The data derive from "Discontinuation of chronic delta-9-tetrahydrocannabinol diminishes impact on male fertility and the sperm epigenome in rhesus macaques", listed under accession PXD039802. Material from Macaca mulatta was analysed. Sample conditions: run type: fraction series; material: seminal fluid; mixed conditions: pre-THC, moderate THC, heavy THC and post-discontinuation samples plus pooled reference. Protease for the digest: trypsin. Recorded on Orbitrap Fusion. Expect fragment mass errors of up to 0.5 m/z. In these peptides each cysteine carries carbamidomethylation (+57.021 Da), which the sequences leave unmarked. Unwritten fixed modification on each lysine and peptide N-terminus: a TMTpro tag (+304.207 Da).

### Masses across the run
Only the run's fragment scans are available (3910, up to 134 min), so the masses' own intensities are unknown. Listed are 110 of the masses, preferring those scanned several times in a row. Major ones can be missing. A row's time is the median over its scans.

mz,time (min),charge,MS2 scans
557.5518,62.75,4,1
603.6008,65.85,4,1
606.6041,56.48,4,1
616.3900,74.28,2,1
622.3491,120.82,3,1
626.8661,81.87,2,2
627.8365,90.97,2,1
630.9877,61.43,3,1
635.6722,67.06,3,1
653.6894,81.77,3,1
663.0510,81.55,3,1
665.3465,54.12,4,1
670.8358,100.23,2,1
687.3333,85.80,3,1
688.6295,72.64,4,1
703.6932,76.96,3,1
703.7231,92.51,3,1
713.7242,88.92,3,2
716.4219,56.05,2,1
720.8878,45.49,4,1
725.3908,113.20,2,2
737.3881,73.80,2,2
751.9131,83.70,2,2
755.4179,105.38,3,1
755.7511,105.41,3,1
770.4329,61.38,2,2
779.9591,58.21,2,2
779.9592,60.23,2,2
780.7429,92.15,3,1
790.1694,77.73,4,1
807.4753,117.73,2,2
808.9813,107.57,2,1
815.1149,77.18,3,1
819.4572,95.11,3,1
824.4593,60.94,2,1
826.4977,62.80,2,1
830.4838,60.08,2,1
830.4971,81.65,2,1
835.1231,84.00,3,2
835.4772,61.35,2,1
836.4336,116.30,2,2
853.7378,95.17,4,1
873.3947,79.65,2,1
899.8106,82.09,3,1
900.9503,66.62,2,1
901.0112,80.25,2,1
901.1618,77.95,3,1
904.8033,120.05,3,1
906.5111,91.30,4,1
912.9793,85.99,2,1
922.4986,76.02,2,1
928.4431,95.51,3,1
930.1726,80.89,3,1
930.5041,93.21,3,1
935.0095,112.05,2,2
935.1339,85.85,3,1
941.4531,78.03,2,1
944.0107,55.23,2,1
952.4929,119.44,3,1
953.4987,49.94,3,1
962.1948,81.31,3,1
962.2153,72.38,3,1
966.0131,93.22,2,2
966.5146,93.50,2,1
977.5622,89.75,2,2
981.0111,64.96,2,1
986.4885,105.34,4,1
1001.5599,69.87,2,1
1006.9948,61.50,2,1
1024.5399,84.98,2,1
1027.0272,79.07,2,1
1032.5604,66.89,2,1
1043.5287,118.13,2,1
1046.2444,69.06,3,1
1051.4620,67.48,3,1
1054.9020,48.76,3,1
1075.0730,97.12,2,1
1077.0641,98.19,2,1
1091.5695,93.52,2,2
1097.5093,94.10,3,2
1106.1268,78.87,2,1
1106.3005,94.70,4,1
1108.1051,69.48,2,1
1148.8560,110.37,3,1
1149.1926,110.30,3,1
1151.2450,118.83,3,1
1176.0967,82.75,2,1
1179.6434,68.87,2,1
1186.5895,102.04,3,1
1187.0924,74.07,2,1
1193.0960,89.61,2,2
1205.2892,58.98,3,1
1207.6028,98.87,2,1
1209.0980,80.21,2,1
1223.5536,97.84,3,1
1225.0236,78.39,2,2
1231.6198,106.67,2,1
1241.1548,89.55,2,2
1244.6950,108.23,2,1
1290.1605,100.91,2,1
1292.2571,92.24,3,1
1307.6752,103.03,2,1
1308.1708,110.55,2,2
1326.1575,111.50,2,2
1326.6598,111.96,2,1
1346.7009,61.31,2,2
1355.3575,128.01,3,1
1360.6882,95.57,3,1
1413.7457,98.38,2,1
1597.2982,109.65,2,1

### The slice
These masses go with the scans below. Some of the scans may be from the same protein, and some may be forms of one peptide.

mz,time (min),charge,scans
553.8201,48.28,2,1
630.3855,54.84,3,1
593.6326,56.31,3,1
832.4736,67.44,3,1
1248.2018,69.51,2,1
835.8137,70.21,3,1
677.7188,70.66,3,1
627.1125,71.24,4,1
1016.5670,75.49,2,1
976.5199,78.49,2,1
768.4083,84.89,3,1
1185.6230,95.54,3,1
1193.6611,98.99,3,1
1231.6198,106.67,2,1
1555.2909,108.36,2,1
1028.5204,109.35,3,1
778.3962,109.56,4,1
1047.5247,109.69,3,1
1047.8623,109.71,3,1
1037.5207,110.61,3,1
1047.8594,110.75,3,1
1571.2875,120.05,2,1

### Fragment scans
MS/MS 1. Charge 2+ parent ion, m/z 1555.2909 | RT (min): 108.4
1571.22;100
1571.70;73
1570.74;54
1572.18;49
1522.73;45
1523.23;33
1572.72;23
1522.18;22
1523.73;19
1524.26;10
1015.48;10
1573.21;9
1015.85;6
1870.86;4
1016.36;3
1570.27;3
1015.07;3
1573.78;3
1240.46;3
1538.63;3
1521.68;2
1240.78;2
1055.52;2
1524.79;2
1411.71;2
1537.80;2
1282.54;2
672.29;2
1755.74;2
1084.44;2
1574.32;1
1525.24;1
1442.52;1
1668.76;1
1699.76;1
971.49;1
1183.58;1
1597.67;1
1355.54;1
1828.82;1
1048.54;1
Possible sequences:
1. GFYPSDIVVEWASNGQPENTYK | high
Source protein: Ig-like domain-containing protein (F7HL06)
What each peak is: 1055.52 = y(6); 1240.46 = y(8); 672.29 = b(3); 971.49 = b(6); 1411.71 = b(10); 1668.76 = b(12)

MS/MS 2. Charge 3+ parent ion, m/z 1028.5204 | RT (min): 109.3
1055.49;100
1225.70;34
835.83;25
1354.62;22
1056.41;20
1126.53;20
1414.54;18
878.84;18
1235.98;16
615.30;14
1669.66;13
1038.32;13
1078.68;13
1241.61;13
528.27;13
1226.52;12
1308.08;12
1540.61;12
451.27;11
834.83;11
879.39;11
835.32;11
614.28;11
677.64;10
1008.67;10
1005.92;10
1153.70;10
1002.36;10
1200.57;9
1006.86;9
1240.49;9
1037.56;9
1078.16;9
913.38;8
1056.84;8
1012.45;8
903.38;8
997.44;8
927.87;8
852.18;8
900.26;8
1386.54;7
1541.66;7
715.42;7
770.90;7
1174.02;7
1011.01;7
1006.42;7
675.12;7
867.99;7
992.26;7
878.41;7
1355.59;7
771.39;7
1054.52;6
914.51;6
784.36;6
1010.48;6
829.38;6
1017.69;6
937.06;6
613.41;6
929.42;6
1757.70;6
Possible sequences:
1. FYPSDIVVEWESSGQPENTYK | very high
Source protein: IGHG1*03 (IGHG1, A0AA48P936)
What each peak is: 451.27 = y(1); 614.28 = y(2); 715.42 = y(3); 829.38 = y(4); 1055.49 = y(6); 528.27 = y(6)^2; 1240.49 = y(8); 1414.54 = y(10); 615.30 = b(2); 1126.53 = b(7); 1225.70 = b(8); 1354.62 = b(9); 1540.61 = b(10); 770.90 = b(10)^2; 1669.66 = b(11); 835.83 = b(11)^2; 878.84 = b(12)^2; 1235.98 = b(19)^2; 1037.56 = y(6)-H2O; 1010.48 = b(6)-NH3; 913.38 = b(13)-H2O^2; 1005.92 = b(15)-H2O^2; 1054.52 = b(16)-H2O^2; 1056.41 = y(6) 13C; 1226.52 = b(8) 13C; 1355.59 = b(9) 13C; 1541.66 = b(10) 13C

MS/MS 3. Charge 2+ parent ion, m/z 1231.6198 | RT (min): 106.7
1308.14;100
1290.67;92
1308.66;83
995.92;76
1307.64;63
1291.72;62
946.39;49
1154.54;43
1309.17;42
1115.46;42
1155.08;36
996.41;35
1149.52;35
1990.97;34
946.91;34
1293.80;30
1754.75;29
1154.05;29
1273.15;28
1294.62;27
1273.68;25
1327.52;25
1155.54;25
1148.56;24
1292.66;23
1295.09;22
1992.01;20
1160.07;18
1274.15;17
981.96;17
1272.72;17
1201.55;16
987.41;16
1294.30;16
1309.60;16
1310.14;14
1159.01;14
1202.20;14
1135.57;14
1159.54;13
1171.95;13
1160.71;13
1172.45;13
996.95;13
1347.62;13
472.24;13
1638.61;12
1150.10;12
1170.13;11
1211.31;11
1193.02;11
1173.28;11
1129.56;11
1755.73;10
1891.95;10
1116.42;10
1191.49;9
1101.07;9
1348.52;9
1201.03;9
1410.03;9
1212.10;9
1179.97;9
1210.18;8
Possible sequences:
1. YLNEYGAPDAGGLEHVPLGW | high
Source protein: Sulfatase N-terminal domain-containing protein (EGK_03884, G7N7J7)
What each peak is: 472.24 = y(4); 1135.57 = y(11); 1347.62 = y(13); 1638.61 = y(16); 987.41 = b(5); 1115.46 = b(7); 1327.52 = b(9); 1754.75 = b(14); 1891.95 = b(15); 946.39 = b(15)^2; 1990.97 = b(16); 995.92 = b(16)^2; 1101.07 = b(18)^2; 1129.56 = b(19)^2; 1116.42 = b(7) 13C; 1348.52 = y(13) 13C; 1755.73 = b(14) 13C; 1992.01 = b(16) 13C

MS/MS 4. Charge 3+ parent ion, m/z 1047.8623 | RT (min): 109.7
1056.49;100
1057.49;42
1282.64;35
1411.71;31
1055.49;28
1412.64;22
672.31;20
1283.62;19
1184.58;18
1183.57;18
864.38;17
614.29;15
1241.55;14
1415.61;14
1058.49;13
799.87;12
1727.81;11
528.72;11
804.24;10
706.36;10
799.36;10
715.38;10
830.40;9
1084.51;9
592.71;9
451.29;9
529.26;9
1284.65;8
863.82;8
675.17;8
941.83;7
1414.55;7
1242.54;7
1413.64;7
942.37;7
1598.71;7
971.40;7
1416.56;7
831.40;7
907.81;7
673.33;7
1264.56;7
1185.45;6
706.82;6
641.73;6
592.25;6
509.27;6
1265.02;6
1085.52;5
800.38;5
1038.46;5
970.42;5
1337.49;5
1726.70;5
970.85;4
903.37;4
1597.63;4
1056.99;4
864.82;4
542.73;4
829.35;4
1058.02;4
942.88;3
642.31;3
Against scan 2, the neutral mass is about 58.03 Da heavier. Recurring here: scan 2's y(1), y(2), y(3) and y(6)^2. Moved by the same mass, divided by the ion's charge: scan 2's b(10)^2 to 799.87 (b(11)^2 here), b(11)^2 to 864.38 (b(12)^2 here).
Possible sequences:
1. GFYPSDIVVEWESSGQPEN(deam)TYK | high
Source protein: IGHG1*03 (IGHG1, A0AA48P936)
What each peak is: 451.29 = y(1); 614.29 = y(2); 715.38 = y(3); 830.40 = y(4); 1056.49 = y(6); 528.72 = y(6)^2; 1184.58 = y(7); 592.71 = y(7)^2; 1241.55 = y(8); 1415.61 = y(10); 509.27 = b(2); 672.31 = b(3); 971.40 = b(6); 1084.51 = b(7); 1183.57 = b(8); 1282.64 = b(9); 1411.71 = b(10); 706.36 = b(10)^2; 1597.63 = b(11); 799.87 = b(11)^2; 1726.70 = b(12); 864.38 = b(12)^2; 1038.46 = y(6)-H2O; 970.42 = b(15)-H2O^2; 673.33 = b(3) 13C; 1085.52 = b(7) 13C; 1185.45 = y(7) 13C; 1242.54 = y(8) 13C; 1283.62 = b(9) 13C; 1412.64 = b(10) 13C; 1416.56 = y(10) 13C

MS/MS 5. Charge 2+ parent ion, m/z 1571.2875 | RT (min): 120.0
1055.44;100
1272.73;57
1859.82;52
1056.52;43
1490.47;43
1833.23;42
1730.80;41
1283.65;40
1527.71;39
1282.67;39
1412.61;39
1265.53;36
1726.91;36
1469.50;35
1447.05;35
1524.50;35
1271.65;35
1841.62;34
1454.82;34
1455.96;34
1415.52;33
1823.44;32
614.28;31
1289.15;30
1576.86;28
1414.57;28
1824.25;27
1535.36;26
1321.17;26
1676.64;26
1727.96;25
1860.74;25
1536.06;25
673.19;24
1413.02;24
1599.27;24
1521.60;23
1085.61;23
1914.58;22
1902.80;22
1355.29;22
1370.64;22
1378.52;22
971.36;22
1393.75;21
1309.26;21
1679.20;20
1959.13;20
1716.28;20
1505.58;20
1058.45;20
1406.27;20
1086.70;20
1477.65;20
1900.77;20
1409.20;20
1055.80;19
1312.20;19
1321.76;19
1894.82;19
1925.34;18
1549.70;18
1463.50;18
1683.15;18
Same neutral mass as scan 4, at another charge, but 10 min later. The peaks in common include scan 4's b(6), b(9), b(12), y(2) and y(10).
Possible sequences:
1. GFYPSDIVVEWESSGQPEN(deam)TYK | low
2. GFYPSDIVVEWESSGQ(deam)PENTYK | very low
The peaks do not settle the modification site.
Source protein: IGHG1*03 (IGHG1, A0AA48P936), if the peptide is right
What each peak is (first sequence): 614.28 = y(2); 1415.52 = y(10); 1730.80 = y(12); 1859.82 = y(13); 971.36 = b(6); 1282.67 = b(9); 1726.91 = b(12); 1900.77 = b(14); 1527.71 = y(11)-NH3; 1393.75 = b(10)-H2O; 1727.96 = b(12) 13C; 1860.74 = y(13) 13C

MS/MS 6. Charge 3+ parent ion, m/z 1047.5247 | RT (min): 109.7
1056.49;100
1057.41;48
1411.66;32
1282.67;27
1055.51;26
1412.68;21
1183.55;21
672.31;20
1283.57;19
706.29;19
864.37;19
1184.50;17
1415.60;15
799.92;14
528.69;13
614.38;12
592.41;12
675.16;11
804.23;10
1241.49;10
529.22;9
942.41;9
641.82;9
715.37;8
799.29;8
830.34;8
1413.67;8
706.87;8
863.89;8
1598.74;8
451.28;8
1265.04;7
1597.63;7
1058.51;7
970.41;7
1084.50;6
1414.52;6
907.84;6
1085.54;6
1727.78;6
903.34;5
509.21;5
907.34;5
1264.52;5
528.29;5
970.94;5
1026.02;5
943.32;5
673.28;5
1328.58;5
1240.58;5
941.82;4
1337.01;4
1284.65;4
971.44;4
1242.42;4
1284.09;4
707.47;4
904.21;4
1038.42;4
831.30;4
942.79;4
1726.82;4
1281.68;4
Compared with scan 4, the neutral mass is about 1.01 Da lighter. Shared peaks include scan 4's b(10)^2, b(11), b(12), b(12)^2, y(1), y(2), y(3) and y(6)^2.
Possible sequences:
1. GFYPSDIVVEWESSGQPENTYK | high
Source protein: IGHG1*03 (IGHG1, A0AA48P936)
What each peak is: 451.28 = y(1); 614.38 = y(2); 715.37 = y(3); 1055.51 = y(6); 528.69 = y(6)^2; 1240.58 = y(8); 509.21 = b(2); 672.31 = b(3); 1084.50 = b(7); 1282.67 = b(9); 641.82 = b(9)^2; 1411.66 = b(10); 706.29 = b(10)^2; 1597.63 = b(11); 799.29 = b(11)^2; 1726.82 = b(12); 864.37 = b(12)^2; 907.34 = b(13)^2; 1038.42 = y(6)-NH3; 1056.49 = a(7); 592.41 = y(7)^2 or b(8)^2; 942.41 = b(14)-H2O^2 or b(14)-NH3^2; 1183.55 = y(7) or b(8); 673.28 = b(3) 13C; 1283.57 = b(9) 13C; 1412.68 = b(10) 13C; 1598.74 = b(11) 13C

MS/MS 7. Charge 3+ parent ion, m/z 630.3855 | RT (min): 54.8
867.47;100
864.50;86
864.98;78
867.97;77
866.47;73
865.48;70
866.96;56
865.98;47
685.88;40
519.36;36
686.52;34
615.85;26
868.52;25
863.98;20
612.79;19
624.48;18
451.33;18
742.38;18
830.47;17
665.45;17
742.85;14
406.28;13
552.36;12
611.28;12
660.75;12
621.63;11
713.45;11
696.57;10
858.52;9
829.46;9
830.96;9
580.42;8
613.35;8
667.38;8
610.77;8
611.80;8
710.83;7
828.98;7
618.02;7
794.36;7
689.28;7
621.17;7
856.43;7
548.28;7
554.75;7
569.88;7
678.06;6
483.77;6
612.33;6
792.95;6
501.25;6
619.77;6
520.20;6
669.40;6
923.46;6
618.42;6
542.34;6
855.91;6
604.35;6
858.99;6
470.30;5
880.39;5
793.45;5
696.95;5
Possible sequences:
1. TLPPPREELTK | very high
Source protein: Ig-like domain-containing protein (F7HL06)
What each peak is: 451.33 = y(1); 552.36 = y(2); 665.45 = y(3); 923.46 = y(5); 685.88 = y(9)^2; 742.38 = y(10)^2; 406.28 = b(1); 519.36 = b(2); 713.45 = b(4); 483.77 = b(6)^2; 612.79 = b(8)^2; 669.40 = b(9)^2; 624.48 = precursor-H2O^3; 520.20 = b(2) 13C

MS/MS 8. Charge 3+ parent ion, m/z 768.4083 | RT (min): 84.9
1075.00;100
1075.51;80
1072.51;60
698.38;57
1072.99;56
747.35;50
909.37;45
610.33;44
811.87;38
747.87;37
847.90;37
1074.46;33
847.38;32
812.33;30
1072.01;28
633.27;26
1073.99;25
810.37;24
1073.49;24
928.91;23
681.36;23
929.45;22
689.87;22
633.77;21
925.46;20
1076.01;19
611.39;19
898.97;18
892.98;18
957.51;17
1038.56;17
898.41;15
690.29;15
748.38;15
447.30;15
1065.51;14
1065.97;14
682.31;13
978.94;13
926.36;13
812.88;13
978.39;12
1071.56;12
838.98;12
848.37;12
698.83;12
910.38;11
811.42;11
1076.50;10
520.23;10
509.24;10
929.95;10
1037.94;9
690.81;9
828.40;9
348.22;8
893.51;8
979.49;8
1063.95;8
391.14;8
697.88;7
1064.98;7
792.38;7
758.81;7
Possible sequences:
1. LTDFGAARELDDDEK | high
Source protein: Inhibitor of nuclear factor kappa-B kinase subunit epsilon (IKBKE, G7MER5)
What each peak is: 348.22 = y(3)^2; 810.37 = y(4); 925.46 = y(5); 1038.56 = y(6); 697.88 = y(9)^2; 892.98 = y(13)^2; 391.14 = b(4)^2; 909.37 = b(6); 633.27 = b(9)^2; 689.87 = b(10)^2; 747.35 = b(11)^2; 792.38 = y(4)-H2O; 811.42 = y(4) 13C; 910.38 = b(6) 13C; 926.36 = y(5) 13C

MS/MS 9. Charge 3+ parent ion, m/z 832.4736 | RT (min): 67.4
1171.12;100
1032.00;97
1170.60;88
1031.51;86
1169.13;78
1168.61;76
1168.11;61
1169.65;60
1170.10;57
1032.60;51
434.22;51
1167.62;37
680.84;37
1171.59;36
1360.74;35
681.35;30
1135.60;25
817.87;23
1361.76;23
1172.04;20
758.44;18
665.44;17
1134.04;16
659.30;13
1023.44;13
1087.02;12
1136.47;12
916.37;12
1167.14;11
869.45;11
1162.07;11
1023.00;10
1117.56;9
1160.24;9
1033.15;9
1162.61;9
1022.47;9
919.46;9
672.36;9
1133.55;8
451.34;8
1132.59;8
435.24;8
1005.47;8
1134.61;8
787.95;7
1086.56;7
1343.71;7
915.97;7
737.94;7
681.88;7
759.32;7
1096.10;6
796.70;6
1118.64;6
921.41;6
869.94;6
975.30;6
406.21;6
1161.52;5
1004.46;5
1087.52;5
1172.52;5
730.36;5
Possible sequences:
1. EPQVYTLPPSREELTK | very high
Source protein: IGHG1*03 (IGHG1, A0AA48P936)
What each peak is: 451.34 = y(1); 665.44 = y(3); 1360.74 = y(9); 680.84 = y(9)^2; 787.95 = y(11)^2; 869.45 = y(12)^2; 919.46 = y(13)^2; 1032.00 = y(15)^2; 434.22 = b(1); 659.30 = b(3); 758.44 = b(4); 921.41 = b(5); 1022.47 = b(6); 1135.60 = b(7); 916.37 = b(13)^2; 1343.71 = y(9)-NH3; 1004.46 = b(6)-H2O; 1005.47 = b(6)-NH3; 1117.56 = b(7)-H2O; 406.21 = a(1); 672.36 = y(9)-NH3^2 or y(9)-H2O^2; 435.24 = b(1) 13C; 759.32 = b(4) 13C; 1136.47 = b(7) 13C; 1361.76 = y(9) 13C

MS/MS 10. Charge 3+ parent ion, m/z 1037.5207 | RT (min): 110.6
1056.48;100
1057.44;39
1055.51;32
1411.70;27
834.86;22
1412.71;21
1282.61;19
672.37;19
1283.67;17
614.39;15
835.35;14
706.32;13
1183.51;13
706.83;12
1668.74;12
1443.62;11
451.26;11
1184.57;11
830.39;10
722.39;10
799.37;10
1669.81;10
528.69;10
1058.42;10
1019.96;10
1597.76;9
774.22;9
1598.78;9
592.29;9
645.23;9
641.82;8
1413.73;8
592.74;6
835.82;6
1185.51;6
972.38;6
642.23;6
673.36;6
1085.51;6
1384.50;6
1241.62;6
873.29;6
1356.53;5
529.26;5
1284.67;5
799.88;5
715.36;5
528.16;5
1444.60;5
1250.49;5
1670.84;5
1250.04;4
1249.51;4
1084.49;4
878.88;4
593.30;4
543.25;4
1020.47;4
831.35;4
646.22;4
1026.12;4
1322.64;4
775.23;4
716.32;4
Compared with scan 1, this peptide measures about 0.97 Da heavier. The peaks in common include that scan's b(3), b(10) and b(12).
Possible sequences:
1. GFYPSDIVVEWASNGQPEN(deam)TYK | high
Source protein: Ig-like domain-containing protein (F7HL06)
What each peak is: 451.26 = y(1); 614.39 = y(2); 715.36 = y(3); 830.39 = y(4); 1056.48 = y(6); 528.69 = y(6)^2; 1184.57 = y(7); 1241.62 = y(8); 672.37 = b(3); 1084.49 = b(7); 1183.51 = b(8); 592.29 = b(8)^2; 1282.61 = b(9); 1411.70 = b(10); 706.32 = b(10)^2; 1597.76 = b(11); 799.37 = b(11)^2; 1668.74 = b(12); 834.86 = b(12)^2; 673.36 = b(3) 13C; 831.35 = y(4) 13C; 1057.44 = y(6) 13C; 1185.51 = y(7) 13C; 1283.67 = b(9) 13C; 1412.71 = b(10) 13C; 1598.78 = b(11) 13C; 1669.81 = b(12) 13C

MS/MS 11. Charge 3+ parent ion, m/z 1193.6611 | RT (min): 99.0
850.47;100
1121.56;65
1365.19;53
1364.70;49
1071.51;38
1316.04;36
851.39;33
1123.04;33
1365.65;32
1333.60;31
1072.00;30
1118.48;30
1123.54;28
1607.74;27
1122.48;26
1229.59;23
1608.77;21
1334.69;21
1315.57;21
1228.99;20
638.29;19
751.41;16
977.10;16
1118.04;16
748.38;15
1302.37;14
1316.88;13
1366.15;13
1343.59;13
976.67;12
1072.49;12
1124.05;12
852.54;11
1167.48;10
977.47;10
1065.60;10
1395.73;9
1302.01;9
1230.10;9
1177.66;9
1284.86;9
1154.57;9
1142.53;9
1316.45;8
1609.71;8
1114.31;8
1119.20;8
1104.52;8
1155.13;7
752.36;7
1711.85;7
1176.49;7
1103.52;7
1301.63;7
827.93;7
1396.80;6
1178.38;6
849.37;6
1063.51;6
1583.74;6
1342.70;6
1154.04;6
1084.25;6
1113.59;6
Possible sequences:
1. AFDLVPPEAVPEQKDPDPEFPTVK with an M+1 precursor | high
Source protein: Phosphopentomutase (PGM2, H9EV43)
What each peak is: 748.38 = y(4); 1121.56 = y(7); 1333.60 = y(9); 1118.48 = y(14)^2; 1167.48 = y(15)^2; 1316.04 = y(18)^2; 1365.19 = y(19)^2; 638.29 = b(3); 751.41 = b(4); 850.47 = b(5); 1343.59 = b(10); 849.37 = b(13)^2; 1065.60 = b(14)^2; 1123.04 = b(15)^2; 1229.59 = b(17)^2; 1342.70 = b(19)^2; 1103.52 = y(7)-H2O; 1104.52 = y(7)-NH3; 752.36 = b(4) 13C; 851.39 = b(5) 13C; 1122.48 = y(7) 13C; 1334.69 = y(9) 13C

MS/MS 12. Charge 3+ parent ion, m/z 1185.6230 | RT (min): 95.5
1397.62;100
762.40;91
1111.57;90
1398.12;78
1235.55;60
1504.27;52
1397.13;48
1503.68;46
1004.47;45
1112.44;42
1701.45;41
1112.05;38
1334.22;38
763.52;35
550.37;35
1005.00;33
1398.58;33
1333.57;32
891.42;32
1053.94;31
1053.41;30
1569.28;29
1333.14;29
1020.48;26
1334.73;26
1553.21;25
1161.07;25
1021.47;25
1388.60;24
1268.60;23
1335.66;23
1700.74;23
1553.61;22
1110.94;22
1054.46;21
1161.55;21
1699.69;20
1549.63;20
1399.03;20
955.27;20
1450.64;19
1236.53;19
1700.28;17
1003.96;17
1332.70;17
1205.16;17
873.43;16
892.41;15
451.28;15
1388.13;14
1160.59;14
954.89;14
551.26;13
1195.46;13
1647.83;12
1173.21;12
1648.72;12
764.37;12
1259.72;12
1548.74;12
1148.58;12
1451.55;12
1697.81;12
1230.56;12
Possible sequences:
1. DTLMISRTPEVTCVVVDVSQEEPDVK | very high
Source protein: Ig-like domain-containing protein (F7HL06)
What each peak is: 451.28 = y(1); 550.37 = y(2); 762.40 = y(4); 891.42 = y(5); 1020.48 = y(6); 1148.58 = y(7); 1235.55 = y(8); 1548.74 = y(11); 1647.83 = y(12); 1005.00 = y(15)^2; 1053.94 = y(16)^2; 954.89 = b(14)^2; 1003.96 = b(15)^2; 1053.41 = b(16)^2; 1111.57 = b(17)^2; 1161.07 = b(18)^2; 1268.60 = b(20)^2; 1333.14 = b(21)^2; 1397.62 = b(22)^2; 1503.68 = b(24)^2; 1553.21 = b(25)^2; 873.43 = y(5)-H2O; 1388.13 = b(22)-H2O^2; 551.26 = y(2) 13C; 763.52 = y(4) 13C; 892.41 = y(5) 13C; 1236.53 = y(8) 13C; 1648.72 = y(12) 13C

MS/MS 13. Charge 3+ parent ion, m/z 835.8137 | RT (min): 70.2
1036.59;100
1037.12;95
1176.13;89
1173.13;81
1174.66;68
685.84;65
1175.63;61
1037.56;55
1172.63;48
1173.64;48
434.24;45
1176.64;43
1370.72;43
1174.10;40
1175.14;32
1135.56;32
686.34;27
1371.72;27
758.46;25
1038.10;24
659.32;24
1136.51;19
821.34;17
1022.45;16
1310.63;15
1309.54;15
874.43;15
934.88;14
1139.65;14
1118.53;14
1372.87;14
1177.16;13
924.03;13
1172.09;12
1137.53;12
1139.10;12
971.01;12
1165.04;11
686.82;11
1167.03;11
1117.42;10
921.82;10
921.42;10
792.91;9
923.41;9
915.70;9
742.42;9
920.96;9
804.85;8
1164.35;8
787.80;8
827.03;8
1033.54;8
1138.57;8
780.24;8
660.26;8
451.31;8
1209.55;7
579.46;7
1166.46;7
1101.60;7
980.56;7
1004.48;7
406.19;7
Relative to scan 7, the neutral mass is about 616.28 Da heavier. Recurring here: scan 7's y(1), y(5), y(9)^2 and y(10)^2. Shifted by that mass, divided by the ion's charge: scan 7's b(1) to 1022.45 (b(6) here), b(2) to 1135.56 (b(7) here), b(8)^2 to 920.96 (b(13)^2 here).
Possible sequences:
1. EPQVYTLPPPREELTK | very high
Source protein: Ig-like domain-containing protein (F7HL06)
What each peak is: 451.31 = y(1); 923.41 = y(5); 1176.64 = y(7); 1370.72 = y(9); 685.84 = y(9)^2; 742.42 = y(10)^2; 792.91 = y(11)^2; 874.43 = y(12)^2; 924.03 = y(13)^2; 1036.59 = y(15)^2; 434.24 = b(1); 659.32 = b(3); 758.46 = b(4); 921.42 = b(5); 1022.45 = b(6); 1135.56 = b(7); 920.96 = b(13)^2; 1004.48 = b(6)-H2O; 1118.53 = b(7)-NH3; 406.19 = a(1); 660.26 = b(3) 13C; 1136.51 = b(7) 13C; 1371.72 = y(9) 13C

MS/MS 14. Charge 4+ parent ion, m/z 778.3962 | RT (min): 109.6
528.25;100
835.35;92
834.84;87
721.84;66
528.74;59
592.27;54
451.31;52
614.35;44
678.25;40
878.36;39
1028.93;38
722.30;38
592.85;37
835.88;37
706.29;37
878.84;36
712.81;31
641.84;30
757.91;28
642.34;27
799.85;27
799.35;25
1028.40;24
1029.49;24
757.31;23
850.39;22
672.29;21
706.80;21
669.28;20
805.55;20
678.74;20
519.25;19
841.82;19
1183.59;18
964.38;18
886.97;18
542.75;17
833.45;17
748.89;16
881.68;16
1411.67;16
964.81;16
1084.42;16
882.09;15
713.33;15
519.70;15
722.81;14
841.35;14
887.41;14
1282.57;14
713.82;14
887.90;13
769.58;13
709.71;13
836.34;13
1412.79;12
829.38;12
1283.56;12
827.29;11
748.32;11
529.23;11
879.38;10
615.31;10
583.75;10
Same neutral mass as scan 10, at another charge. A modification may sit on another residue here, which would move the fragments between the two sites. Recurring here: scan 10's b(8), b(9), b(10), b(11)^2, b(12)^2, y(1), y(2) and y(6)^2.
Possible sequences:
1. GFYPSDIVVEWASNGQ(deam)PENTYK | low
2. GFYPSDIVVEWASN(deam)GQPENTYK | very low
3. GFYPSDIVVEWASNGQPEN(deam)TYK | very low
The peaks do not settle the modification site.
Source protein: Ig-like domain-containing protein (F7HL06)
What each peak is (first sequence): 451.31 = y(1); 614.35 = y(2); 829.38 = y(4); 528.25 = y(6)^2; 678.25 = y(9)^2; 721.84 = y(10)^2; 757.31 = y(11)^2; 850.39 = y(12)^2; 964.81 = y(14)^2; 672.29 = b(3); 769.58 = b(4); 1084.42 = b(7); 1183.59 = b(8); 1282.57 = b(9); 1411.67 = b(10); 799.35 = b(11)^2; 835.35 = b(12)^2; 878.36 = b(13)^2; 1028.93 = b(16)^2; 615.31 = y(2) 13C; 1283.56 = b(9) 13C; 1412.79 = b(10) 13C

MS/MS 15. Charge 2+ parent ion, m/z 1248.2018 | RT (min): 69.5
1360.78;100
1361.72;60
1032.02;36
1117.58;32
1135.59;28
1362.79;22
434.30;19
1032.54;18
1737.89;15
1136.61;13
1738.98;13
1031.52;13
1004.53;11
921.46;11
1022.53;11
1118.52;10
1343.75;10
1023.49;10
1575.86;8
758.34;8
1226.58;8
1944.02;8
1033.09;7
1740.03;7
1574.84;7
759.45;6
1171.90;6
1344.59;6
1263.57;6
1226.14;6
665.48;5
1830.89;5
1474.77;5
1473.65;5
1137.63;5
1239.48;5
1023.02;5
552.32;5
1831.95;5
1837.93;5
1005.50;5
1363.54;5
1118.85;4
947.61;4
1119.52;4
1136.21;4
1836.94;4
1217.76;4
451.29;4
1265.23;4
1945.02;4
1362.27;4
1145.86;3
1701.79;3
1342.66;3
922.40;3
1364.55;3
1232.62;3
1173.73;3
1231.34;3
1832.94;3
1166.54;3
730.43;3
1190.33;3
The same neutral mass as scan 9, at another charge, but 2 min later. Recurring here: scan 9's b(4), b(5), b(6), b(7), y(1), y(3), y(9) and y(15)^2.
Possible sequences:
1. EPQVYTLPPSREELTK | very high
Source protein: IGHG1*03 (IGHG1, A0AA48P936)
What each peak is: 451.29 = y(1); 552.32 = y(2); 665.48 = y(3); 1166.54 = y(7); 1263.57 = y(8); 1360.78 = y(9); 1574.84 = y(11); 1737.89 = y(12); 1836.94 = y(13); 1032.02 = y(15)^2; 758.34 = b(4); 921.46 = b(5); 1022.53 = b(6); 1135.59 = b(7); 1232.62 = b(8); 1701.79 = b(12); 1830.89 = b(13); 1944.02 = b(14); 1342.66 = y(9)-H2O; 1343.75 = y(9)-NH3; 1004.53 = b(6)-H2O; 1117.58 = b(7)-H2O; 730.43 = a(4); 434.30 = b(1) or y(1)-NH3; 922.40 = b(5) 13C; 1344.59 = y(9)-NH3 13C; 1361.72 = y(9) 13C; 1575.86 = y(11) 13C; 1738.98 = y(12) 13C; 1831.95 = b(13) 13C; 1837.93 = y(13) 13C; 1945.02 = b(14) 13C

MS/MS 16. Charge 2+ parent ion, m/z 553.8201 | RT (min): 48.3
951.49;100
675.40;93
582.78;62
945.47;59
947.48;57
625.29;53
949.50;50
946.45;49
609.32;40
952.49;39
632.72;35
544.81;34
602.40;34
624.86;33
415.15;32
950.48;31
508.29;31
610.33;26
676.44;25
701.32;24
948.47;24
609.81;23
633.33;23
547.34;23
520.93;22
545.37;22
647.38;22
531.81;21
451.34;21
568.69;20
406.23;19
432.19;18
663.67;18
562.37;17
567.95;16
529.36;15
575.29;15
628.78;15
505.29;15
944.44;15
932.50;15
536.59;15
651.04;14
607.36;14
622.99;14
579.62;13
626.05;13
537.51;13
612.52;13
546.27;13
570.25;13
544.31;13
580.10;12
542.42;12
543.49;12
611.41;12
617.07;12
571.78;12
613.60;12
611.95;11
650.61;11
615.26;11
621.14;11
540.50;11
Possible sequences:
1. TVGLPCR | very high
Source protein: Ig-like domain-containing protein (F7HL06)
What each peak is: 432.19 = y(3); 602.40 = y(5); 701.32 = y(6); 406.23 = b(1); 505.29 = b(2); 562.37 = b(3); 675.40 = b(4); 932.50 = b(6); 544.31 = b(3)-H2O; 544.81 = precursor-H2O^2; 676.44 = b(4) 13C

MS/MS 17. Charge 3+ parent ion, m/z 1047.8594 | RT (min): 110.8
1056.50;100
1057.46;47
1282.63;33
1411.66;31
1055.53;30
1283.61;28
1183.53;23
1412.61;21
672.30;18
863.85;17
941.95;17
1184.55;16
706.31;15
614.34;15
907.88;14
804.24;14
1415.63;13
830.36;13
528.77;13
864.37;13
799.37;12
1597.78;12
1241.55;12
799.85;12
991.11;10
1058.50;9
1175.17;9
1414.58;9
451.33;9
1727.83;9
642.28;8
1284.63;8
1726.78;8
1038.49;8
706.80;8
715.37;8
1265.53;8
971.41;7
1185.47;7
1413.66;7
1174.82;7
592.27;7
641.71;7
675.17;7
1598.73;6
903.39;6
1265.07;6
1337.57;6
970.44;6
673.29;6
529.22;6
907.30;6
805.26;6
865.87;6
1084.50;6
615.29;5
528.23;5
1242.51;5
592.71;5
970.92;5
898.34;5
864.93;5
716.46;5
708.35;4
The same precursor as scan 4. The peaks in common include that scan's y(2), y(3), y(4), y(6), y(6)^2, y(7), y(8) and y(10).
Possible sequences:
1. GFYPSDIVVEWESSGQPEN(deam)TYK | high
Source protein: IGHG1*03 (IGHG1, A0AA48P936)
What each peak is: 451.33 = y(1); 614.34 = y(2); 715.37 = y(3); 830.36 = y(4); 1056.50 = y(6); 528.77 = y(6)^2; 1184.55 = y(7); 1241.55 = y(8); 1415.63 = y(10); 708.35 = y(10)^2; 865.87 = y(12)^2; 672.30 = b(3); 971.41 = b(6); 1084.50 = b(7); 1183.53 = b(8); 1282.63 = b(9); 1411.66 = b(10); 706.31 = b(10)^2; 1597.78 = b(11); 799.37 = b(11)^2; 1726.78 = b(12); 863.85 = b(12)^2; 907.88 = b(13)^2; 1265.07 = b(20)^2; 1038.49 = y(6)-H2O; 898.34 = b(13)-H2O^2; 941.95 = b(14)-H2O^2; 970.44 = b(15)-H2O^2; 615.29 = y(2) 13C; 673.29 = b(3) 13C; 716.46 = y(3) 13C; 1057.46 = y(6) 13C; 1185.47 = y(7) 13C; 1242.51 = y(8) 13C; 1283.61 = b(9) 13C; 1412.61 = b(10) 13C; 1598.73 = b(11) 13C; 1727.83 = b(12) 13C

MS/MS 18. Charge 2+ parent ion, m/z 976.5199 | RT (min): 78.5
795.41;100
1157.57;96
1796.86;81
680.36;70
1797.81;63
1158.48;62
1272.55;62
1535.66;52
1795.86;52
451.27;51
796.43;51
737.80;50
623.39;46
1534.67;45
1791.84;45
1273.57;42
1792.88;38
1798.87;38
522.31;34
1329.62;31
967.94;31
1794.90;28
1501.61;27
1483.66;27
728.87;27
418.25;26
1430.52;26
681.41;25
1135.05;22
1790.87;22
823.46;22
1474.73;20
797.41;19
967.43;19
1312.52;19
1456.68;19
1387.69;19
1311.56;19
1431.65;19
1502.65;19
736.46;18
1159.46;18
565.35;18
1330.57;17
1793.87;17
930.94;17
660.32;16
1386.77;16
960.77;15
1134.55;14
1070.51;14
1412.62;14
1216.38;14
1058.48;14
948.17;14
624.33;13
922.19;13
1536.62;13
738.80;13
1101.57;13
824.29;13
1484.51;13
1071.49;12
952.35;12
Possible sequences:
1. IFDDSSCSLTAK | very high
Source protein: Choline transporter-like protein (SLC44A2, F6RT54)
What each peak is: 451.27 = y(1); 522.31 = y(2); 623.39 = y(3); 736.46 = y(4); 823.46 = y(5); 1070.51 = y(7); 1157.57 = y(8); 1272.55 = y(9); 1387.69 = y(10); 1534.67 = y(11); 418.25 = b(1); 565.35 = b(2); 680.36 = b(3); 795.41 = b(4); 1216.38 = b(8); 1329.62 = b(9); 1430.52 = b(10); 1501.61 = b(11); 1311.56 = b(9)-H2O; 1412.62 = b(10)-H2O; 1483.66 = b(11)-H2O; 967.94 = precursor-H2O^2; 624.33 = y(3) 13C; 681.41 = b(3) 13C; 796.43 = b(4) 13C; 824.29 = y(5) 13C; 1071.49 = y(7) 13C; 1158.48 = y(8) 13C; 1273.57 = y(9) 13C; 1330.57 = b(9) 13C; 1431.65 = b(10) 13C; 1484.51 = b(11)-H2O 13C; 1502.65 = b(11) 13C; 1535.66 = y(11) 13C

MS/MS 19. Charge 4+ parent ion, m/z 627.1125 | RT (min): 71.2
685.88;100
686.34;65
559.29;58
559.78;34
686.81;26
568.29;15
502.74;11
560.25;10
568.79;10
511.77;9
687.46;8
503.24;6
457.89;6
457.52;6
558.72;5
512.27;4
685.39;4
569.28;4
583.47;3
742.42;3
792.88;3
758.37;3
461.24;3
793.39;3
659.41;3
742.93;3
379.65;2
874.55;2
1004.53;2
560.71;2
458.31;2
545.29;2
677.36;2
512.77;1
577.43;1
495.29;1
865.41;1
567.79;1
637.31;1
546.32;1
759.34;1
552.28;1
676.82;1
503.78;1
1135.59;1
Same neutral mass as scan 13, in a different charge state. Recurring here: that scan's b(3), b(4), y(9)^2, y(10)^2 and y(11)^2.
Possible sequences:
1. EPQVYTLPPPREELTK | high
Source protein: Ig-like domain-containing protein (F7HL06)
What each peak is: 685.88 = y(9)^2; 457.89 = y(9)^3; 742.42 = y(10)^2; 792.88 = y(11)^2; 583.47 = y(12)^3; 659.41 = b(3); 758.37 = b(4); 511.77 = b(6)^2; 568.29 = b(7)^2; 503.24 = a(2); 759.34 = b(4) 13C

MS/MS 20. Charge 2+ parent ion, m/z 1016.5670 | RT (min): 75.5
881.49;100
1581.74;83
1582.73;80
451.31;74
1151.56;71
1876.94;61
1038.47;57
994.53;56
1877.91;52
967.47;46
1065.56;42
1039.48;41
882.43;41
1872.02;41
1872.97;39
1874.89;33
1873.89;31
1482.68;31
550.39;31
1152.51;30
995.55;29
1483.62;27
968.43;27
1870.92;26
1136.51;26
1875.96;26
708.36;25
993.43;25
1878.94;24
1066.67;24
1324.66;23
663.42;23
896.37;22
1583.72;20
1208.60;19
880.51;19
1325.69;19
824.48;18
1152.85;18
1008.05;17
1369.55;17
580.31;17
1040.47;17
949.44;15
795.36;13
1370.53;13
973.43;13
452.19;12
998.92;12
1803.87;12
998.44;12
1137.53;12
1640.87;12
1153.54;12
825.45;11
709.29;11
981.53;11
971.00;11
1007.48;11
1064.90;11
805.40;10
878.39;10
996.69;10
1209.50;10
Possible sequences:
1. STSESTAALGCLVK | very high
Source protein: IGHG1*03 (IGHG1, A0AA48P936)
What each peak is: 451.31 = y(1); 550.39 = y(2); 663.42 = y(3); 880.51 = y(5); 993.43 = y(6); 1640.87 = y(13); 580.31 = b(3); 709.29 = b(4); 1369.55 = b(11); 1482.68 = b(12); 1581.74 = b(13); 805.40 = y(4)-H2O; 1007.48 = precursor-H2O^2; 452.19 = y(1) 13C; 1370.53 = b(11) 13C; 1483.62 = b(12) 13C; 1582.73 = b(13) 13C

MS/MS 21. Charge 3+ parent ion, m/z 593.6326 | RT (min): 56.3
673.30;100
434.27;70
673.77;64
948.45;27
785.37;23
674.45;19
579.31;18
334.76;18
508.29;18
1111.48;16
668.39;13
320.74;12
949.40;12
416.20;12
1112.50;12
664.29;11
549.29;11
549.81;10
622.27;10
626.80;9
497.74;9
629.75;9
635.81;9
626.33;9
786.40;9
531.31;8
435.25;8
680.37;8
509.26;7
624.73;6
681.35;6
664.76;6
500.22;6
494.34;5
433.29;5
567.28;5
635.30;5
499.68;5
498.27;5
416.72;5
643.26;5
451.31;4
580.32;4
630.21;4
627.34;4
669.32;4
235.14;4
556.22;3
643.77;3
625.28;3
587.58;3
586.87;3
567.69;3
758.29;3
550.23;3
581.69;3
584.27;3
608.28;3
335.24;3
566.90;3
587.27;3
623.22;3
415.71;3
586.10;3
Possible sequences:
1. EPHYYYQFTAR | very high
Source protein: Zona pellucida binding protein (ZPBP, A0A5F7Z7R6)
What each peak is: 494.34 = y(4); 622.27 = y(5); 785.37 = y(6); 948.45 = y(7); 1111.48 = y(8); 556.22 = y(8)^2; 624.73 = y(9)^2; 673.30 = y(10)^2; 434.27 = b(1); 531.31 = b(2); 668.39 = b(3); 334.76 = b(3)^2; 416.20 = b(4)^2; 497.74 = b(5)^2; 579.31 = b(6)^2; 643.26 = b(7)^2; 664.29 = y(10)-H2O^2; 435.25 = b(1) 13C; 623.22 = y(5) 13C; 669.32 = b(3) 13C; 786.40 = y(6) 13C; 949.40 = y(7) 13C; 1112.50 = y(8) 13C

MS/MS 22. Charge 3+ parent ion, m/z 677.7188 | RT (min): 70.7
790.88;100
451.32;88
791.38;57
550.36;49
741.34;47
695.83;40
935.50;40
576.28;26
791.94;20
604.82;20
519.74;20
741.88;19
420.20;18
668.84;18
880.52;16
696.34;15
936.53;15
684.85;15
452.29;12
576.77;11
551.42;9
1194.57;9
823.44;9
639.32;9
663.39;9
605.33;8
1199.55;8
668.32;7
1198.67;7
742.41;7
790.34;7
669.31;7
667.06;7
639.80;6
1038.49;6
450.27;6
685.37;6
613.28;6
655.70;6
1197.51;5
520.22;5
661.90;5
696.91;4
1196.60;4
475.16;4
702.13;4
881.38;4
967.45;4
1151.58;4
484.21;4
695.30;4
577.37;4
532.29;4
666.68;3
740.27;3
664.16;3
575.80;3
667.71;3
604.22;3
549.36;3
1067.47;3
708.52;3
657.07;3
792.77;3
Possible sequences:
1. STSQSTAALGCLVK | very high
Source protein: Ig-like domain-containing protein (F7HL06)
What each peak is: 451.32 = y(1); 550.36 = y(2); 663.39 = y(3); 823.44 = y(4); 880.52 = y(5); 967.45 = b(7); 484.21 = b(7)^2; 1038.49 = b(8); 519.74 = b(8)^2; 1151.58 = b(9); 576.28 = b(9)^2; 604.82 = b(10)^2; 684.85 = b(11)^2; 741.34 = b(12)^2; 790.88 = b(13)^2; 452.29 = y(1) 13C; 551.42 = y(2) 13C; 881.38 = y(5) 13C

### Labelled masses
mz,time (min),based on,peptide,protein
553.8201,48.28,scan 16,TVGLPCR,Ig-like domain-containing protein (F7HL06)
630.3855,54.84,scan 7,TLPPPREELTK,Ig-like domain-containing protein (F7HL06)
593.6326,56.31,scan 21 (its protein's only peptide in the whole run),EPHYYYQFTAR,ZPBP (rests on one peptide)
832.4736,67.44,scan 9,EPQVYTLPPSREELTK,IGHG1
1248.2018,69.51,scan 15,EPQVYTLPPSREELTK,IGHG1
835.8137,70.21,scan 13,EPQVYTLPPPREELTK,Ig-like domain-containing protein (F7HL06)
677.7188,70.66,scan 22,STSQSTAALGCLVK,Ig-like domain-containing protein (F7HL06)
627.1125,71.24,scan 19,EPQVYTLPPPREELTK,Ig-like domain-containing protein (F7HL06)
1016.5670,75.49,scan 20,STSESTAALGCLVK,IGHG1
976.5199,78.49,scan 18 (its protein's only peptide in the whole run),IFDDSSCSLTAK,SLC44A2 (rests on one peptide)
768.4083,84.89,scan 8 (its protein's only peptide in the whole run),LTDFGAARELDDDEK,IKBKE (rests on one peptide)
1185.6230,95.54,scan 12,DTLMISRTPEVTCVVVDVSQEEPDVK,Ig-like domain-containing protein (F7HL06)
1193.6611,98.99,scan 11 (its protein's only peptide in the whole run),AFDLVPPEAVPEQKDPDPEFPTVK with an M+1 precursor,PGM2 (rests on one peptide)
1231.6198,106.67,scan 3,YLNEYGAPDAGGLEHVPLGW,Sulfatase N-terminal domain-containing protein (G7N7J7)
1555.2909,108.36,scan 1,GFYPSDIVVEWASNGQPENTYK,Ig-like domain-containing protein (F7HL06)
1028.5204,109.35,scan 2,FYPSDIVVEWESSGQPENTYK,IGHG1
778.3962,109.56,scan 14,GFYPSDIVVEWASNGQ(deam)PENTYK (site uncertain),Ig-like domain-containing protein (F7HL06)
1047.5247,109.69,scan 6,GFYPSDIVVEWESSGQPENTYK,IGHG1
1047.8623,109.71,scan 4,GFYPSDIVVEWESSGQPEN(deam)TYK,IGHG1
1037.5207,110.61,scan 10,GFYPSDIVVEWASNGQPEN(deam)TYK,Ig-like domain-containing protein (F7HL06)
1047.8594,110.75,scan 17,GFYPSDIVVEWESSGQPEN(deam)TYK,IGHG1
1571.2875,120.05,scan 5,GFYPSDIVVEWESSGQPEN(deam)TYK (uncertain),"IGHG1, if the peptide is right"

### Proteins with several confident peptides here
- Scans 1, 7, 10, 12, 13, 14, 16, 19 and 22: 6 peptides of Ig-like domain-containing protein (F7HL06). These scans cover residues 55-68, 135-141, 166-191, 262-277 and 288-309 of its 438 residues.
- Scans 2, 4, 6, 9, 15, 17 and 20: 4 peptides of IGHG1*03 (IGHG1, A0AA48P936). These scans cover residues 16-29, 230-245 and 256-277 of its 332 residues. Scan 5 may belong here too.